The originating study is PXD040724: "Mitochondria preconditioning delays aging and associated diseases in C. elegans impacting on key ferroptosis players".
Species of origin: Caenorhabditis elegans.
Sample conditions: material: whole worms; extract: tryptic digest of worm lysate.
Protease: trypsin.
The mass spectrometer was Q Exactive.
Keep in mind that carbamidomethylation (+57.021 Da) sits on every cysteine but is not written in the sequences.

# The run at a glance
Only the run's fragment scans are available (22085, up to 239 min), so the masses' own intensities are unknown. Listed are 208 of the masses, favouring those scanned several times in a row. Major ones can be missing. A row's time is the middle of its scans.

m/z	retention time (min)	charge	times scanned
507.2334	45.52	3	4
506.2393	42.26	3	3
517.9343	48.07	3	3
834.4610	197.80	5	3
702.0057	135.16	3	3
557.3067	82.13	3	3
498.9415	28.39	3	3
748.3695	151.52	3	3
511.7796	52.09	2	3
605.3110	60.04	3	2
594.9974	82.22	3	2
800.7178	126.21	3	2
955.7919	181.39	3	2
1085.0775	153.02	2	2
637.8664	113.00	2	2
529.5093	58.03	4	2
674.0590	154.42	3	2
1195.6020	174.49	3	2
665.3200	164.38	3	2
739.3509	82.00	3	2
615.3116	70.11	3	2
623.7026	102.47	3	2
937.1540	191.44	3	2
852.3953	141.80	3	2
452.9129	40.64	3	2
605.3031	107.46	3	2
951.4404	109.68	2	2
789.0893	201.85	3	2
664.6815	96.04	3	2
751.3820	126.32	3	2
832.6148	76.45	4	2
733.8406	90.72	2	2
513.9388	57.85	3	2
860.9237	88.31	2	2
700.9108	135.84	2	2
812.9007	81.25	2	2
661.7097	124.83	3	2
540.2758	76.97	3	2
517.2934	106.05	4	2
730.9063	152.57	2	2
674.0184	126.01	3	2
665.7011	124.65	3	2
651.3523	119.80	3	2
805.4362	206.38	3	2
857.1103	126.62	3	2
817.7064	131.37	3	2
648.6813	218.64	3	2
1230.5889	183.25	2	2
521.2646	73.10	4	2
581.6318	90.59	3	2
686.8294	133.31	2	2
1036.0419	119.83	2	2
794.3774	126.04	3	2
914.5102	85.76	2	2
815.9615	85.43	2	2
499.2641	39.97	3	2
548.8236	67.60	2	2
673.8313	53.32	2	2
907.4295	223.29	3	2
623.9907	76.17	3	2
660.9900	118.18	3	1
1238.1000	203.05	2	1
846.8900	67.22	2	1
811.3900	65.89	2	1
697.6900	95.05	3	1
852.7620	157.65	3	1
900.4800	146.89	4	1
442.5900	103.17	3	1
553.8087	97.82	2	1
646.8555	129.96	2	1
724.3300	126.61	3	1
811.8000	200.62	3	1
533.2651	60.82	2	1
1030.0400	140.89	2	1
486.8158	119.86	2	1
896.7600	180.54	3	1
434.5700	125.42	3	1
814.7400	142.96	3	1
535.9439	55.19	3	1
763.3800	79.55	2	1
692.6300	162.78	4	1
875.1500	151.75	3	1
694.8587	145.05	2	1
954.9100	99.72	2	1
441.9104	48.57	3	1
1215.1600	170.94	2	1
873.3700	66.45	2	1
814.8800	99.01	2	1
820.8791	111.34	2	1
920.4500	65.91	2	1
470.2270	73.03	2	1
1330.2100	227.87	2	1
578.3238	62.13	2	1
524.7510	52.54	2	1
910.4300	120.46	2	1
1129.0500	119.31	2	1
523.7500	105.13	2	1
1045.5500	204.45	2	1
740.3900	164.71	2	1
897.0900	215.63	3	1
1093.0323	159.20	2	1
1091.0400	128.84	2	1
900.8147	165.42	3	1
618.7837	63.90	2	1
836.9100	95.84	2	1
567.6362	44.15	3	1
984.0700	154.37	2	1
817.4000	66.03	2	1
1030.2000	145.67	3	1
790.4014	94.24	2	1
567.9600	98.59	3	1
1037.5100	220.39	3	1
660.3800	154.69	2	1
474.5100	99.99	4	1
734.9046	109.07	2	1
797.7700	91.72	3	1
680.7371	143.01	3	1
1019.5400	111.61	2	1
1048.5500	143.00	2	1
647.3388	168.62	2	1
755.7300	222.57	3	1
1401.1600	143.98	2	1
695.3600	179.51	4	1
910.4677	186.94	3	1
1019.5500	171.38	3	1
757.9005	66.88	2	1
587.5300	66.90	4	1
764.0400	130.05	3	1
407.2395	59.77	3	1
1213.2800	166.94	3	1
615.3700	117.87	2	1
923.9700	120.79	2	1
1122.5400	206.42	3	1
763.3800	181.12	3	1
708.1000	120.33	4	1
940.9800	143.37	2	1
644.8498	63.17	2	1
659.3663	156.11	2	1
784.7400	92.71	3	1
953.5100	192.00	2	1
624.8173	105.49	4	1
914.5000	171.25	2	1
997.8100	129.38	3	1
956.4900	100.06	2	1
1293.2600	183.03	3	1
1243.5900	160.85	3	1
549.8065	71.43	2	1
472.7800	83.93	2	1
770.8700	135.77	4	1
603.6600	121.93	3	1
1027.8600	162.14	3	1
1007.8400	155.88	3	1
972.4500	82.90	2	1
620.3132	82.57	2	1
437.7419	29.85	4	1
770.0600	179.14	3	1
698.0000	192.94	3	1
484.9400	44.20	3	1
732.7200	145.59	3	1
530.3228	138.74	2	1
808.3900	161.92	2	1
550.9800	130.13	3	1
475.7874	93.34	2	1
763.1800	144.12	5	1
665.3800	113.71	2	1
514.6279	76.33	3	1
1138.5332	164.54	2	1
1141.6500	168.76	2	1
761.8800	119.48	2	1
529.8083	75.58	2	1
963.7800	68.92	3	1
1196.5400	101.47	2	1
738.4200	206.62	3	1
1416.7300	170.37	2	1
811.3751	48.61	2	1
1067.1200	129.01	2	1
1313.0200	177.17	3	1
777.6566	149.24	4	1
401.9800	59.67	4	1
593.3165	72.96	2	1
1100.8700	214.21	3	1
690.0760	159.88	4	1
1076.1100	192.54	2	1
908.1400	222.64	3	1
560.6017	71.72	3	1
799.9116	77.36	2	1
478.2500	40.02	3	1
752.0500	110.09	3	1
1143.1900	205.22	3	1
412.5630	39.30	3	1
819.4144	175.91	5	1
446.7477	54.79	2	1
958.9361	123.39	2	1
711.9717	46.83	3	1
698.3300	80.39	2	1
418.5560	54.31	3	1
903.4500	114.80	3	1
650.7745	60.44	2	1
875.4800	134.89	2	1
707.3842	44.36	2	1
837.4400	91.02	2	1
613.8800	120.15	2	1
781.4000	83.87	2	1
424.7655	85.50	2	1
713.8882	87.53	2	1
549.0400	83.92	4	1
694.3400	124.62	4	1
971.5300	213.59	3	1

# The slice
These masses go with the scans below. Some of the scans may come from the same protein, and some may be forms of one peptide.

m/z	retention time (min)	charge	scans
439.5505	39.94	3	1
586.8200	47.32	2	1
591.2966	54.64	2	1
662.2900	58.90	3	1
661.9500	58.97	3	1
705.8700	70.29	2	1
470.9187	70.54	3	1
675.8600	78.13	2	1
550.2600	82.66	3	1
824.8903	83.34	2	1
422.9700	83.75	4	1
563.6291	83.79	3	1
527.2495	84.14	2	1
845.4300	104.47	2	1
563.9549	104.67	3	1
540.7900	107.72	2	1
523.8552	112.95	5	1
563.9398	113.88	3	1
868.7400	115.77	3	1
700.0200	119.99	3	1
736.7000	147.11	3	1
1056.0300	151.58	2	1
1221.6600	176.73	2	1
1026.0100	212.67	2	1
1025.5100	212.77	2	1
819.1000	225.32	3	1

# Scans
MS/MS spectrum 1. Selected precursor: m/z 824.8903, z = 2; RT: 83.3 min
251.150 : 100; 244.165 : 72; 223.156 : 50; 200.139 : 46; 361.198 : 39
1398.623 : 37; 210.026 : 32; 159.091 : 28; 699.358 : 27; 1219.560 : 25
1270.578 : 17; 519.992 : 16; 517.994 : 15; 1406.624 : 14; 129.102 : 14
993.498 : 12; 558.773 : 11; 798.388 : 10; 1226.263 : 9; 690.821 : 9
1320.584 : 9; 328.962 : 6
First choice: HLQYANACNFWPK (very likely, 90%)
Matched peaks: [(129.102, "y1-H2O"), (159.091, "imm W"), (223.156, "a2"), (244.165, "y2"), (251.150, "b2"), (361.198, "b3-H2O"), (798.388, "b7"), (1398.623, "y11")]

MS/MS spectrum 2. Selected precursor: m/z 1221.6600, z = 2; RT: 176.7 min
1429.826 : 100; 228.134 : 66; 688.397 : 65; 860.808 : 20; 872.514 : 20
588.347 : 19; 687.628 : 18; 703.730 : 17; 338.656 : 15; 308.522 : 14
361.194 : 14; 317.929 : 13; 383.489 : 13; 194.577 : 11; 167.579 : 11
First choice: VQVLDSNEQPLSIFAITQQLAK (toss-up, 60%)
Matched peaks: [(228.134, "b2"), (688.397, "y6"), (872.514, "y8"), (1429.826, "y13")]

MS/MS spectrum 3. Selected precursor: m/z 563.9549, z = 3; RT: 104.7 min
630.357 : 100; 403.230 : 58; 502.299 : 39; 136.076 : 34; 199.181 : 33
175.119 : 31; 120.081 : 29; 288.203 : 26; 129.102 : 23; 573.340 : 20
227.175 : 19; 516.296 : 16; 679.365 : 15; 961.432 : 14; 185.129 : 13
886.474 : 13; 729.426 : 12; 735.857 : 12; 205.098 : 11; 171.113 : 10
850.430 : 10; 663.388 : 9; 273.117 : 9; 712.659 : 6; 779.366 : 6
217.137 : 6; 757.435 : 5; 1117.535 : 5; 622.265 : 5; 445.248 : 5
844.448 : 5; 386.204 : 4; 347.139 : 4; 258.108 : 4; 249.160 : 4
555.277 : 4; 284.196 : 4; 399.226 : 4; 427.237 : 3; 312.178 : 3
First choice: IISMQEGSDVGAVLDR (near certain, 99%)
Matched peaks: [(171.113, "int. AV"), (175.119, "y1"), (199.181, "a2"), (227.175, "b2"), (258.108, "int. QE"), (273.117, "y2-NH3"), (284.196, "int. AVL"), (347.139, "int. SMQ"), (386.204, "y3-NH3"), (399.226, "int. AVLD"), (403.230, "y3"), (427.237, "b4-H2O"), (445.248, "b4"), (502.299, "y4"), (573.340, "y5"), (630.357, "y6"), (729.426, "y7"), (844.448, "y8"), (961.432, "b9")]

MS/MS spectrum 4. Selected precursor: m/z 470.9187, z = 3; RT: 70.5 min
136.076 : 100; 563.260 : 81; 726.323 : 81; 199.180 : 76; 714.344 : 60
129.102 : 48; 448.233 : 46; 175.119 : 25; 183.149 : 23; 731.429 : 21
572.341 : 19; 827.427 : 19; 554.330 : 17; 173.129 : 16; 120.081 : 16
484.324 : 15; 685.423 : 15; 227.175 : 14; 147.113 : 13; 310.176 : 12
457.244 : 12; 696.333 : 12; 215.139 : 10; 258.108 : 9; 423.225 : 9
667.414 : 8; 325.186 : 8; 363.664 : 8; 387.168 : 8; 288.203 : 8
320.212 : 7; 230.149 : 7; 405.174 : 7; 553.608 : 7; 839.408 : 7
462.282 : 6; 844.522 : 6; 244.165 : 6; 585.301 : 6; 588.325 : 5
First choice: TKLGATLYDCIR (near certain, 99%)
Matched peaks: [(136.076, "imm Y"), (175.119, "y1"), (215.139, "int. TL"), (230.149, "b2"), (288.203, "y2"), (363.664, "y5 2+"), (448.233, "y3"), (554.330, "b6-H2O"), (563.260, "y4"), (572.341, "b6"), (667.414, "b7-H2O"), (685.423, "b7"), (726.323, "y5"), (839.408, "y6")]

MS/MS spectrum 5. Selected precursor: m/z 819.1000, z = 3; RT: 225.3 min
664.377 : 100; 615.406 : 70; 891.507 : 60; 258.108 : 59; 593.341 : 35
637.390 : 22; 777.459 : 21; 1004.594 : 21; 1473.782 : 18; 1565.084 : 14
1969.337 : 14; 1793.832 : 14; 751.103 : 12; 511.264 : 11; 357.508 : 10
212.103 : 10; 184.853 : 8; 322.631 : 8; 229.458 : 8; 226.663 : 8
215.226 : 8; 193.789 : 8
First choice: ADALPNWLTPWWLNIAYLAAR (very likely, 90%)
Matched peaks: [(212.103, "int. PN"), (258.108, "b3"), (511.264, "int. LPNW"), (593.341, "y5"), (664.377, "y6"), (777.459, "y7"), (891.507, "y8"), (1004.594, "y9"), (1473.782, "y12")]

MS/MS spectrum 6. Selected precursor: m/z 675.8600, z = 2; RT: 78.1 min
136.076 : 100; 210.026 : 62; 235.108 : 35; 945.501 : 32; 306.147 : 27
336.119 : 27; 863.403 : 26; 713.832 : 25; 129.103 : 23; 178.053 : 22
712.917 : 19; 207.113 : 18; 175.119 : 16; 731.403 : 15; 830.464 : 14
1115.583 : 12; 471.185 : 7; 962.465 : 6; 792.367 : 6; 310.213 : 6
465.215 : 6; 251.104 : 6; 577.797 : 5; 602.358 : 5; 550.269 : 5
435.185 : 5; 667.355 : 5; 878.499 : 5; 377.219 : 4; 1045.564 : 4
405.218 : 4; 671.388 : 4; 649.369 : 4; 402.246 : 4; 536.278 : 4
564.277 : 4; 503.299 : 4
First choice: YAAVDVEVTVQR isolated at M+1 (very likely, 90%)
Matched peaks: [(136.076, "imm Y"), (175.119, "y1"), (207.113, "a2"), (235.108, "b2"), (306.147, "b3"), (377.219, "a4"), (402.246, "y3"), (405.218, "b4"), (503.299, "y4"), (602.358, "y5"), (731.403, "y6"), (830.464, "y7"), (945.501, "y8")]

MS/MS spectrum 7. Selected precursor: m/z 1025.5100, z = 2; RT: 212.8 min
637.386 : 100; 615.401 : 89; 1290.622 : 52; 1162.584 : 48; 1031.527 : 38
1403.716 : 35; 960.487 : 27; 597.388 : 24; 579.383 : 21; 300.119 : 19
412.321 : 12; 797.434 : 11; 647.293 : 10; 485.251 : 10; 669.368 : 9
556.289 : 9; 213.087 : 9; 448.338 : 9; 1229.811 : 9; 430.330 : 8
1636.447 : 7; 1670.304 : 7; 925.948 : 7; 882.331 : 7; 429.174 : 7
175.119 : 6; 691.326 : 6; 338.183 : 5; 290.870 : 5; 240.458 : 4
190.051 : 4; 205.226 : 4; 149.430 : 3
First choice: ISPDSFIQMAYQLAFYR (near certain, 99%)
Matched peaks: [(175.119, "y1"), (213.087, "int. PD"), (300.119, "int. SPD"), (338.183, "y2"), (485.251, "y3"), (556.289, "y4"), (647.293, "b6"), (669.368, "y5"), (797.434, "y6"), (960.487, "y7"), (1031.527, "y8"), (1162.584, "y9"), (1290.622, "y10"), (1403.716, "y11")]

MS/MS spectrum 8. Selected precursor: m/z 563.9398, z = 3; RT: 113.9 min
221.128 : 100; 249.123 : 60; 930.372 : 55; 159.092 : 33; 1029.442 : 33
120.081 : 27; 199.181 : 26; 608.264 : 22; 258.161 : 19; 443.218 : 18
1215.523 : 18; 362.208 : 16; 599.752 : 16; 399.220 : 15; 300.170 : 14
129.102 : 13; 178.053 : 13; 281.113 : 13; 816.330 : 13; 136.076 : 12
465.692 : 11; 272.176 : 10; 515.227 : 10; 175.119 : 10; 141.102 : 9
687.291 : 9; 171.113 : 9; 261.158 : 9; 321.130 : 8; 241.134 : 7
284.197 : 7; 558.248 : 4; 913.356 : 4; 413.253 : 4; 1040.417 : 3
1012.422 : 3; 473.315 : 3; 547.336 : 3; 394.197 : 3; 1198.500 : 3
First choice: TFLIWVNEEDHMR (near certain, 99%)
Matched peaks: [(120.081, "imm F"), (159.092, "imm W"), (175.119, "y1"), (221.128, "a2"), (249.123, "b2"), (261.158, "int. FL"), (272.176, "int. IW-CO"), (300.170, "int. IW"), (362.208, "b3"), (413.253, "int. LIW"), (443.218, "y3"), (465.692, "y7 2+"), (515.227, "y8 2+"), (558.248, "y4"), (599.752, "y9-NH3 2+"), (608.264, "y9 2+"), (687.291, "y5"), (816.330, "y6"), (913.356, "y7-NH3"), (930.372, "y7"), (1012.422, "y8-NH3"), (1029.442, "y8"), (1198.500, "y9-NH3"), (1215.523, "y9")]

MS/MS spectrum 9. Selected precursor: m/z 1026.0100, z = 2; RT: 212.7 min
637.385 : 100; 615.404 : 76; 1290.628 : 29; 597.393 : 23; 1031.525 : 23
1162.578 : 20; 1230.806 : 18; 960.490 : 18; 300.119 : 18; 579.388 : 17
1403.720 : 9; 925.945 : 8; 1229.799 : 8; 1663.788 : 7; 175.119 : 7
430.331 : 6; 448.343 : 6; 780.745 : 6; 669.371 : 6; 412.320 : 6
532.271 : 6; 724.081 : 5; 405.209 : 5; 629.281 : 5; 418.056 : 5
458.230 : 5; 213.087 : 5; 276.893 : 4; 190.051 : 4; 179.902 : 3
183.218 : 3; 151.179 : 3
First choice: ISPDSFIQMAYQLAFYR isolated at M+1 (very likely, 90%)
Matched peaks: [(175.119, "y1"), (300.119, "int. SPD"), (629.281, "b6-H2O"), (669.371, "y5"), (960.490, "y7"), (1031.525, "y8"), (1162.578, "y9"), (1290.628, "y10"), (1403.720, "y11")]

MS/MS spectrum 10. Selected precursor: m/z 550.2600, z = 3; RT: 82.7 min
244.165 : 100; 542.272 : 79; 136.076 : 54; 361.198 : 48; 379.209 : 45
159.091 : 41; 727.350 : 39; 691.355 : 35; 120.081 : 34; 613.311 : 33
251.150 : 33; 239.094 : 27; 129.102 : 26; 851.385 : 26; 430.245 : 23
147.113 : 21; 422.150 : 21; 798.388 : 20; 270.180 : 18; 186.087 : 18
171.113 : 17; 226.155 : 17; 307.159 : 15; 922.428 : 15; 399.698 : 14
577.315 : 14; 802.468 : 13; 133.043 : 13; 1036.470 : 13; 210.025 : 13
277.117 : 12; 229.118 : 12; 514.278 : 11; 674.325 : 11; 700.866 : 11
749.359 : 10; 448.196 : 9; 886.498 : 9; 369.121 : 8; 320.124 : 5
Same neutral mass as scan 1, in a different charge state. Shared peaks include scan 1's b2, b7 and y2.
First choice: HLQYANACNFWPK (near certain, 99%)
Matched peaks: [(120.081, "imm F"), (129.102, "y1-H2O"), (133.043, "imm C(cam)"), (136.076, "imm Y"), (147.113, "y1"), (159.091, "imm W"), (186.087, "int. AN"), (226.155, "y2-H2O"), (244.165, "y2"), (251.150, "b2"), (307.159, "b5 2+"), (361.198, "b3-H2O"), (379.209, "b3"), (399.698, "b7 2+"), (422.150, "int. CNF"), (430.245, "y3"), (448.196, "int. NFW"), (514.278, "a4"), (542.272, "b4"), (577.315, "y4"), (613.311, "b5"), (674.325, "y5-NH3"), (691.355, "y5"), (727.350, "b6"), (798.388, "b7"), (851.385, "y6"), (922.428, "y7"), (1036.470, "y8")]

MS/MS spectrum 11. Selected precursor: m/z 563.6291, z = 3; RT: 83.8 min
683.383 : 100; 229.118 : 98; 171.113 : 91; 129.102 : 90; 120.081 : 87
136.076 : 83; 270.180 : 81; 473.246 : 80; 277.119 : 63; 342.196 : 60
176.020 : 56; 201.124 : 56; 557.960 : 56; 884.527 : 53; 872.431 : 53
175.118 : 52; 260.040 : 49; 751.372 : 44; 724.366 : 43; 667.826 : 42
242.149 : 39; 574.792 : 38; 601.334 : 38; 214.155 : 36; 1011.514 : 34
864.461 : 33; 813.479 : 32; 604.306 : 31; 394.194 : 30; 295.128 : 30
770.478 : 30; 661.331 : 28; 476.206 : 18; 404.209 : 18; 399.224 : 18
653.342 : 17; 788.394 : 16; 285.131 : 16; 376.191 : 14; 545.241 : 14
First choice: QLIADHFLFKEGDR (near certain, 98%)
Matched peaks: [(120.081, "imm F"), (175.118, "y1"), (214.155, "a2"), (242.149, "b2"), (376.191, "y6 2+"), (404.209, "b7-H2O 2+"), (476.206, "y4"), (557.960, "precursor-NH3 3+"), (574.792, "y9 2+"), (604.306, "y5"), (661.331, "b6-NH3"), (667.826, "y11 2+"), (724.366, "y12 2+"), (751.372, "y6"), (864.461, "y7"), (1011.514, "y8")]

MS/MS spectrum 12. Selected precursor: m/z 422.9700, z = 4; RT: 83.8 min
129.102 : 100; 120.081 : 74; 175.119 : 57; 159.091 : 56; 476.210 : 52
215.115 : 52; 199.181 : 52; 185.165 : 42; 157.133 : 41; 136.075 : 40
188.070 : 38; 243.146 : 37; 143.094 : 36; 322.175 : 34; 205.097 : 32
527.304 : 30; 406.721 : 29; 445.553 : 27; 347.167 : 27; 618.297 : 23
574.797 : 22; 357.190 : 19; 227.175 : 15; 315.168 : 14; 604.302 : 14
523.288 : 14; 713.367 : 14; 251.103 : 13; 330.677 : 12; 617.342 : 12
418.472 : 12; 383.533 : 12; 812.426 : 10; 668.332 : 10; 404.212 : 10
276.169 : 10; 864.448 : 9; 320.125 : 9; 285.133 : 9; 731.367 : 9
Same neutral mass as scan 11, at another charge and at about the same time. Recurring here: that scan's y1, y4, y5, y7 and y9 2+.
First choice: QLIADHFLFKEGDR (very likely, 90%)
Matched peaks: [(120.081, "imm F"), (175.119, "y1"), (315.168, "int. KEG"), (330.677, "b6-H2O 2+"), (347.167, "y3"), (383.533, "y9 3+"), (404.212, "b7-H2O 2+"), (418.472, "precursor-H2O 4+"), (445.553, "y11 3+"), (476.210, "y4"), (523.288, "b5-H2O"), (574.797, "y9 2+"), (604.302, "y5"), (864.448, "y7")]

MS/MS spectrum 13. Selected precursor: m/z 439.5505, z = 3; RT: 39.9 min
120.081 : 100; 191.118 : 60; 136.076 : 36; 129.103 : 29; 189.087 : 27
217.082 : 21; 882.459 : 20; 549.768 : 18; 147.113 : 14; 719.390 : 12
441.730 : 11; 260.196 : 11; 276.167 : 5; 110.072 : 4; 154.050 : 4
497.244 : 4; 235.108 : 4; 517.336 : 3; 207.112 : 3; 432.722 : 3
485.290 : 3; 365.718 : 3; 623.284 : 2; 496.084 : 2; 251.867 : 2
First choice: AFSEYSDKELK (near certain, 99%)
Matched peaks: [(120.081, "imm F"), (129.103, "y1-H2O"), (136.076, "imm Y"), (147.113, "y1"), (189.087, "int. SE-CO"), (191.118, "a2"), (207.112, "int. FS-CO"), (217.082, "int. SE"), (235.108, "int. FS"), (260.196, "y2"), (432.722, "y7-H2O 2+"), (441.730, "y7 2+"), (497.244, "y8-H2O 2+"), (517.336, "y4"), (549.768, "y9 2+"), (719.390, "y6"), (882.459, "y7")]

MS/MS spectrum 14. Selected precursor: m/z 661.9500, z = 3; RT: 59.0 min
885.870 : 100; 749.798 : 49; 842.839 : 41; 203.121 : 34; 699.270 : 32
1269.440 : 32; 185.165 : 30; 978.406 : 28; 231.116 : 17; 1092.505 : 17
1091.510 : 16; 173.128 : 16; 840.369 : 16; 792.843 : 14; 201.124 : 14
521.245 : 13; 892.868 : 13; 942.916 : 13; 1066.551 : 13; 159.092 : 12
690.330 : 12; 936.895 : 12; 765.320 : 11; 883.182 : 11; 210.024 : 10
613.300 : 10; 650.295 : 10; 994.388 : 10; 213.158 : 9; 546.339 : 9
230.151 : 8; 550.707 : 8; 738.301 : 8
First choice: ISVWTKDCNDDETNMR (very likely, 90%)
Matched peaks: [(159.092, "imm W"), (173.128, "a2"), (201.124, "b2"), (521.245, "y4"), (650.295, "y5"), (699.270, "y11 2+"), (749.798, "y12 2+"), (765.320, "y6"), (842.839, "y13 2+"), (994.388, "y8"), (1269.440, "y10")]

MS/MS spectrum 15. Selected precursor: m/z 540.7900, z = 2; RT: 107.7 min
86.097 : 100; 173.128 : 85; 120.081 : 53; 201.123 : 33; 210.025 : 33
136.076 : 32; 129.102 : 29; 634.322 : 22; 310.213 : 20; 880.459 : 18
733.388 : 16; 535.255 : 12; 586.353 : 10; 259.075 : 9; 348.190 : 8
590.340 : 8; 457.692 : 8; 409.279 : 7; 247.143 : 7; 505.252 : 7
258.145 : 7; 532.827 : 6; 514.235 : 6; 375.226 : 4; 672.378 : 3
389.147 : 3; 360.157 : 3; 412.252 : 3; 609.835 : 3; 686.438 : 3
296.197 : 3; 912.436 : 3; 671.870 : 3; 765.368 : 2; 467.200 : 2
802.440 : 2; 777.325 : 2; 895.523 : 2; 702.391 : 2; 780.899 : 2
First choice: SLFVVCLDK (near certain, 99%)
Matched peaks: [(86.097, "imm L/I"), (120.081, "imm F"), (129.102, "y1-H2O"), (173.128, "a2"), (201.123, "b2"), (247.143, "int. FV"), (348.190, "b3"), (375.226, "y3"), (389.147, "int. CLD"), (535.255, "y4"), (634.322, "y5"), (733.388, "y6"), (880.459, "y7")]

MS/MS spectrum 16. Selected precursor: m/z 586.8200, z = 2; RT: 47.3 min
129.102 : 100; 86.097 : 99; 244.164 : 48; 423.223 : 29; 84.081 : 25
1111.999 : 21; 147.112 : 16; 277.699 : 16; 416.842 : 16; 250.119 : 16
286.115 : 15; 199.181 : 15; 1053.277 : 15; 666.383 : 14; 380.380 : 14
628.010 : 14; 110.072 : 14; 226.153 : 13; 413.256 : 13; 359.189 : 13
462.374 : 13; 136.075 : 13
First choice: TKEFPPLDPK isolated at M+1 (likely, 80%)
Matched peaks: [(84.081, "imm K-NH3"), (86.097, "imm L/I"), (129.102, "y1-H2O"), (147.112, "y1"), (244.164, "y2"), (359.189, "b3"), (423.223, "int. PPLD"), (666.383, "y6")]

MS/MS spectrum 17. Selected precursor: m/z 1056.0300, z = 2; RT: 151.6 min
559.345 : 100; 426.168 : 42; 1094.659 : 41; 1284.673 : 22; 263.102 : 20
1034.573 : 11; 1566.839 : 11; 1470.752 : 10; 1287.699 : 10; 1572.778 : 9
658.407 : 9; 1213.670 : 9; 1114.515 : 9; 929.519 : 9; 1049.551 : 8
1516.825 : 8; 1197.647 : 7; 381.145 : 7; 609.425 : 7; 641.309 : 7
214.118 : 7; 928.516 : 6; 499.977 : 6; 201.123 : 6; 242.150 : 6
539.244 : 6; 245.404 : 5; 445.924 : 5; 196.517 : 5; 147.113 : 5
First choice: not identified

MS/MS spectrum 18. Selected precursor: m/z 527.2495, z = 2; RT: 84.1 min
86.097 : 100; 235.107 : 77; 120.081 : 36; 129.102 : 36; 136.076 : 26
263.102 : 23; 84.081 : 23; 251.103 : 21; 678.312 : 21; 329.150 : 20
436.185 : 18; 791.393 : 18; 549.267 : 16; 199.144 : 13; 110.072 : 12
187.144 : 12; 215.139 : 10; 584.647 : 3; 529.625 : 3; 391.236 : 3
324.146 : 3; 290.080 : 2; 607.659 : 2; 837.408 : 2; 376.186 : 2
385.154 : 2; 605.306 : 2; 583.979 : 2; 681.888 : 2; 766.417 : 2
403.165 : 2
First choice: DFIEICEK (near certain, 99%)
Matched peaks: [(84.081, "imm K-NH3"), (86.097, "imm L/I"), (120.081, "imm F"), (129.102, "y1-H2O"), (235.107, "a2"), (263.102, "b2"), (290.080, "int. CE"), (376.186, "b3"), (385.154, "int. EIC-H2O"), (403.165, "int. EIC"), (436.185, "y3"), (549.267, "y4"), (678.312, "y5"), (791.393, "y6")]

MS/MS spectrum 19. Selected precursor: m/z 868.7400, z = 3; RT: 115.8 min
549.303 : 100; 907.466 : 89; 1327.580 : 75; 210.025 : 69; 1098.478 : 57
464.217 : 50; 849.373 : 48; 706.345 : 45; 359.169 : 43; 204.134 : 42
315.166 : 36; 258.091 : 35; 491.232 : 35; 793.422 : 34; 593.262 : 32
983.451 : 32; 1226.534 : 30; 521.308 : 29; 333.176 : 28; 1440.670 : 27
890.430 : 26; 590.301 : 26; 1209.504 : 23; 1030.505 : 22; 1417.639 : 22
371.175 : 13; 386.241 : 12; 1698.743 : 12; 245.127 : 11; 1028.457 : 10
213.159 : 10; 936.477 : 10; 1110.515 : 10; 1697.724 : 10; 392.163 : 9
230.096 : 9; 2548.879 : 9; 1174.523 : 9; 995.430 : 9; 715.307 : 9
First choice: SLKGYPFNPCLTQDNYLEMEGK (near certain, 99%)
Matched peaks: [(204.134, "y2"), (230.096, "int. PC-CO"), (245.127, "int. PF"), (258.091, "int. PC"), (315.166, "y3-H2O"), (333.176, "y3"), (359.169, "int. PFN"), (371.175, "int. PCL"), (386.241, "b4"), (464.217, "y4"), (521.308, "a5"), (549.303, "b5"), (593.262, "y5"), (706.345, "y6"), (715.307, "int. PCLTQD"), (793.422, "b7"), (849.373, "y14 2+"), (890.430, "b8-NH3"), (907.466, "b8"), (983.451, "y8"), (1028.457, "y17 2+"), (1098.478, "y9"), (1209.504, "y10-NH3"), (1226.534, "y10"), (1327.580, "y11"), (1440.670, "y12")]

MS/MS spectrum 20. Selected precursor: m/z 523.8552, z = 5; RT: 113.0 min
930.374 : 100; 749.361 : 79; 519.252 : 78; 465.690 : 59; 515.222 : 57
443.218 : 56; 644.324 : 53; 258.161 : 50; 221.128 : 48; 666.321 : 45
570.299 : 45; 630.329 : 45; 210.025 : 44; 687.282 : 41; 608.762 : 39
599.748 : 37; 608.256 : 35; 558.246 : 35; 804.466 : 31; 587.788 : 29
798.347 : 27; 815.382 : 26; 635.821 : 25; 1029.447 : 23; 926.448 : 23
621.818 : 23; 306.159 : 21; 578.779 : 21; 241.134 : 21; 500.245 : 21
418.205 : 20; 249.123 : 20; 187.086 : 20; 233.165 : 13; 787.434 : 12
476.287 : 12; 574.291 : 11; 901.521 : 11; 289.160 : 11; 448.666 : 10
Compared with scan 8, the neutral mass is about 925.44 Da heavier. Recurring here: scan 8's y3, y4, y5, y7, y7 2+, y8, y8 2+ and y9 2+.
First choice: GIFHNNDKTFLIWVNEEDHMR (near certain, 99%)
Matched peaks: [(221.128, "int. TF-CO"), (249.123, "int. TF"), (306.159, "y2"), (443.218, "y3"), (465.690, "y7 2+"), (515.222, "y8 2+"), (558.246, "y4"), (578.779, "b10-H2O 2+"), (587.788, "b10 2+"), (599.748, "y9-NH3 2+"), (608.256, "y9 2+"), (608.762, "y9 2+ 13C"), (635.821, "b11-NH3 2+"), (644.324, "b11 2+"), (687.282, "y5"), (798.347, "b7"), (926.448, "b8"), (930.374, "y7"), (1029.447, "y8")]

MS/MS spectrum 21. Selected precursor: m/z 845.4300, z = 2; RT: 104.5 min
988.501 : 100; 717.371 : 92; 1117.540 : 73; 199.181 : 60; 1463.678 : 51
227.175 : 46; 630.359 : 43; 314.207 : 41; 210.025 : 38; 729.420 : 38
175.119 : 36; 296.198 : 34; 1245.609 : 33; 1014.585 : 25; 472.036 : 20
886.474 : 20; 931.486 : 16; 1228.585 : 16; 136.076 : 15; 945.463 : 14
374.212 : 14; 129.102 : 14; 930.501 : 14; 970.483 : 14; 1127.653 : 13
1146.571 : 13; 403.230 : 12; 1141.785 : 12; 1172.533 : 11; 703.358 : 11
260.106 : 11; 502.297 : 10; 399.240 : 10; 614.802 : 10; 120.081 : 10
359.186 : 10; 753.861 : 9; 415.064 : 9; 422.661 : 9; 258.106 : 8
Same neutral mass as scan 3, in a different charge state and at about the same time. Shared peaks include scan 3's b2, y1, y3, y4, y6 and y7.
First choice: IISMQEGSDVGAVLDR (near certain, 99%)
Matched peaks: [(175.119, "y1"), (199.181, "a2"), (227.175, "b2"), (260.106, "int. MQ"), (296.198, "b3-H2O"), (314.207, "b3"), (403.230, "y3"), (502.297, "y4"), (630.359, "y6"), (729.420, "y7"), (931.486, "y9"), (970.483, "y10-H2O"), (988.501, "y10"), (1228.585, "y12-NH3"), (1245.609, "y12"), (1463.678, "y14")]

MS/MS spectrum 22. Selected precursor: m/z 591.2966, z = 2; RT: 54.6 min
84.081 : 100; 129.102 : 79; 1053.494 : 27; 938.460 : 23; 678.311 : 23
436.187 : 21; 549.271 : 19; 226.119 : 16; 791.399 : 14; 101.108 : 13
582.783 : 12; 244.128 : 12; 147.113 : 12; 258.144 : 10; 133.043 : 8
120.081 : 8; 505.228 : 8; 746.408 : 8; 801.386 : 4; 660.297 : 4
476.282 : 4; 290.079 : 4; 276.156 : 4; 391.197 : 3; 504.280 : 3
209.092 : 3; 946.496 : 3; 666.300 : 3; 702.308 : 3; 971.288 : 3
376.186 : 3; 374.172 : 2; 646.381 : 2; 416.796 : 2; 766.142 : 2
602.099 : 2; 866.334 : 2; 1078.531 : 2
Against scan 18, the neutral mass is about 128.09 Da heavier. Recurring here: scan 18's y3, y4, y5 and y6. Shifted by that mass: scan 18's b2 to 391.197 (b3 here), b3 to 504.280 (b4 here).
First choice: KDFIEICEK (near certain, 99%)
Matched peaks: [(84.081, "imm K-NH3"), (101.108, "a1"), (120.081, "imm F"), (129.102, "y1-H2O"), (133.043, "imm C(cam)"), (147.113, "y1"), (226.119, "b2-H2O"), (244.128, "b2"), (258.144, "y2-H2O"), (276.156, "y2"), (290.079, "int. CE"), (374.172, "b3-NH3"), (376.186, "int. DFI"), (391.197, "b3"), (436.187, "y3"), (504.280, "b4"), (505.228, "int. DFIE"), (549.271, "y4"), (582.783, "precursor-NH3 2+"), (660.297, "y5-H2O"), (678.311, "y5"), (746.408, "b6"), (791.399, "y6"), (938.460, "y7"), (1053.494, "y8")]

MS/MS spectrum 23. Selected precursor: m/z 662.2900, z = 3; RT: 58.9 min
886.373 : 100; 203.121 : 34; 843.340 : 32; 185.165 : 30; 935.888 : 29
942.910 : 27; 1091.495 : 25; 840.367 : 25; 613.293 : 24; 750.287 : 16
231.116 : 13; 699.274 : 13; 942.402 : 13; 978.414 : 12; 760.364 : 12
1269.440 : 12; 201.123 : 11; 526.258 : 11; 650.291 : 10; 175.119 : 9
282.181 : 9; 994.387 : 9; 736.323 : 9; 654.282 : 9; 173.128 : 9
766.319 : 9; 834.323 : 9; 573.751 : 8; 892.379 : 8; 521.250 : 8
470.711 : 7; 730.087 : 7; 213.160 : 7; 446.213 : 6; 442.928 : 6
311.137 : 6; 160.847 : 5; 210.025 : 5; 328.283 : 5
First choice: ISVWTKDCNDDETNMR isolated at M+1 (near certain, 99%)
Matched peaks: [(173.128, "a2"), (175.119, "y1"), (201.123, "b2"), (282.181, "b3-H2O"), (521.250, "y4"), (650.291, "y5"), (699.274, "y11 2+"), (834.323, "y13-NH3 2+"), (892.379, "y14 2+"), (935.888, "y15 2+"), (994.387, "y8"), (1269.440, "y10")]

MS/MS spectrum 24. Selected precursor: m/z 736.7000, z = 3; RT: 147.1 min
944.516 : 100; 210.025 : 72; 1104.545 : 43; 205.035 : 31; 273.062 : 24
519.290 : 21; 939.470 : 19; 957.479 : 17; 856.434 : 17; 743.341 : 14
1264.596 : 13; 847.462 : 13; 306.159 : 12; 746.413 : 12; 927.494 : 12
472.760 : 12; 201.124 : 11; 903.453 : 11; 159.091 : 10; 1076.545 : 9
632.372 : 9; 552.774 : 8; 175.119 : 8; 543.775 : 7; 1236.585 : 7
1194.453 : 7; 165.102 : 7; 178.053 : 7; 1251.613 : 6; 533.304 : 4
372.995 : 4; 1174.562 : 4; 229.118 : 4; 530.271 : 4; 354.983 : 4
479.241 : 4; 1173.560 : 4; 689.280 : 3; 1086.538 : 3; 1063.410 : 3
First choice: DDRLGWLTFCPTNLGSTVR (near certain, 99%)
Matched peaks: [(159.091, "imm W"), (175.119, "y1"), (201.124, "int. TV"), (472.760, "y9 2+"), (479.241, "b8 2+"), (519.290, "y5"), (543.775, "b9-H2O 2+"), (552.774, "b9 2+"), (632.372, "y6"), (743.341, "b6"), (746.413, "y7"), (847.462, "y8"), (856.434, "b7"), (927.494, "y9-NH3"), (939.470, "b8-H2O"), (944.516, "y9"), (957.479, "b8"), (1076.545, "a9"), (1086.538, "b9-H2O"), (1104.545, "b9"), (1251.613, "y11")]

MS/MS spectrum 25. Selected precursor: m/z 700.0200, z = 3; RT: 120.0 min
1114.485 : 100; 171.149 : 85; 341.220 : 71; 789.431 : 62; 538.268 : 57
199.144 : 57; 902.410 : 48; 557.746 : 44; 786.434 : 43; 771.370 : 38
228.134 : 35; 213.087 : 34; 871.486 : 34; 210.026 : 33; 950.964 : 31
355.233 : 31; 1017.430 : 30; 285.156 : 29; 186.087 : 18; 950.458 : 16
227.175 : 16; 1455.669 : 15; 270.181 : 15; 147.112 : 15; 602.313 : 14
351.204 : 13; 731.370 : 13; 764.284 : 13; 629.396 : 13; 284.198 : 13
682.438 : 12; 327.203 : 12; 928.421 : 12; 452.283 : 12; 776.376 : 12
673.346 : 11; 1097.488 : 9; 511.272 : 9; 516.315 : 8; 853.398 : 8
First choice: VVASTGKVEIPDMASFDGFK (near certain, 99%)
Matched peaks: [(147.112, "y1"), (171.149, "a2"), (199.144, "b2"), (213.087, "int. PD"), (270.181, "b3"), (351.204, "y3"), (557.746, "y10 2+"), (771.370, "y7"), (871.486, "b9"), (902.410, "y8"), (950.458, "y18 2+"), (950.964, "y18 2+ 13C"), (1017.430, "y9"), (1114.485, "y10"), (1455.669, "y13")]

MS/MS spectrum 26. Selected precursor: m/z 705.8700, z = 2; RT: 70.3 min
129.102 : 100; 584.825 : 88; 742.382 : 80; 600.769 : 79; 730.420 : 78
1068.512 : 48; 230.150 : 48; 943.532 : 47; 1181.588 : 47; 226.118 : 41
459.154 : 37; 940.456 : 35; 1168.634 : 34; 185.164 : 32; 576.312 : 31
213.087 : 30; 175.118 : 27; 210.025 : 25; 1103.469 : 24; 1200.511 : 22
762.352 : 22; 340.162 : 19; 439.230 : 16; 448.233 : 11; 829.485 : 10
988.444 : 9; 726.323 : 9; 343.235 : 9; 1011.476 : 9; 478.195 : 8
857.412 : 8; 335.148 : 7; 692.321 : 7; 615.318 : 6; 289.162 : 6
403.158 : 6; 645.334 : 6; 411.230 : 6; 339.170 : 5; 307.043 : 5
Same neutral mass as scan 4, in a different charge state and at about the same time. Shared peaks include scan 4's b2, y1, y3 and y5.
First choice: TKLGATLYDCIR (near certain, 99%)
Matched peaks: [(175.118, "y1"), (230.150, "b2"), (343.235, "b3"), (448.233, "y3"), (726.323, "y5"), (940.456, "y7"), (1011.476, "y8"), (1068.512, "y9"), (1181.588, "y10")]
Likely co-fragmented peptide: IVPDMDPEQVNR [z=2] - y2 289.162, y5 645.334, y6 742.382, y7 857.412, y8 988.444, y9 1103.469

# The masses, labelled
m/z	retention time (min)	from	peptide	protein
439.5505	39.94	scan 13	AFSEYSDKELK	arginine kinase (O45011)
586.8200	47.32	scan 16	TKEFPPLDPK isolated at M+1 (uncertain)	arginine kinase (O45011), if the peptide is right
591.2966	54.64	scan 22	KDFIEICEK	arginine kinase (O45011)
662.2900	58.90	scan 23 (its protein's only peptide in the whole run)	ISVWTKDCNDDETNMR isolated at M+1	ife-1 (rests on one peptide)
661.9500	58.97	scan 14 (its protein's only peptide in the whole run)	ISVWTKDCNDDETNMR	ife-1 (rests on one peptide)
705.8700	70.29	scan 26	TKLGATLYDCIR	arginine kinase (O45011)
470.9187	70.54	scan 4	TKLGATLYDCIR	arginine kinase (O45011)
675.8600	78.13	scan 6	YAAVDVEVTVQR isolated at M+1	-
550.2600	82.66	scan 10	HLQYANACNFWPK	arginine kinase (O45011)
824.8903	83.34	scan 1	HLQYANACNFWPK	arginine kinase (O45011)
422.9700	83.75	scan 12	QLIADHFLFKEGDR	arginine kinase (O45011)
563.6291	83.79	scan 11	QLIADHFLFKEGDR	arginine kinase (O45011)
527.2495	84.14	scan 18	DFIEICEK	arginine kinase (O45011)
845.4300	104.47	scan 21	IISMQEGSDVGAVLDR	arginine kinase (O45011)
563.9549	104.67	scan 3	IISMQEGSDVGAVLDR	arginine kinase (O45011)
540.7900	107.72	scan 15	SLFVVCLDK	Choline/carnitine acyltransferase domain-containing protein (Q17499)
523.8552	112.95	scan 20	GIFHNNDKTFLIWVNEEDHMR	arginine kinase (O45011)
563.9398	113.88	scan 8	TFLIWVNEEDHMR	arginine kinase (O45011)
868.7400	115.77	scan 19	SLKGYPFNPCLTQDNYLEMEGK	arginine kinase (O45011)
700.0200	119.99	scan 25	VVASTGKVEIPDMASFDGFK	glh-4
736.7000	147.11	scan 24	DDRLGWLTFCPTNLGSTVR	arginine kinase (O45011)
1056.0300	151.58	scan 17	unknown	-
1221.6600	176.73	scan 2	VQVLDSNEQPLSIFAITQQLAK (uncertain)	Choline/carnitine acyltransferase domain-containing protein (Q17499), if the peptide is right
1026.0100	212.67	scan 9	ISPDSFIQMAYQLAFYR isolated at M+1	Choline/carnitine acyltransferase domain-containing protein (Q17499)
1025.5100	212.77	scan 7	ISPDSFIQMAYQLAFYR	Choline/carnitine acyltransferase domain-containing protein (Q17499)
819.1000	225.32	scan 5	ADALPNWLTPWWLNIAYLAAR	Choline/carnitine acyltransferase domain-containing protein (Q17499)

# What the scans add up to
- Scans 1, 3, 4, 8, 10, 11, 12, 13, 18, 19, 20, 21, 22, 24 and 26: 11 peptides of arginine kinase (CELE_W10C8.5, O45011). These scans cover residues 85-96, 172-193, 197-207, 223-249, 252-288, 305-323 and 337-345 of its 399 residues. Scan 16 may belong here too.
- Scans 5, 7, 9 and 15: 3 peptides of Choline/carnitine acyltransferase domain-containing protein (B0395.3, Q17499). These scans cover residues 76-96, 267-275 and 412-428 of its 614 residues. Scan 2 may belong here too.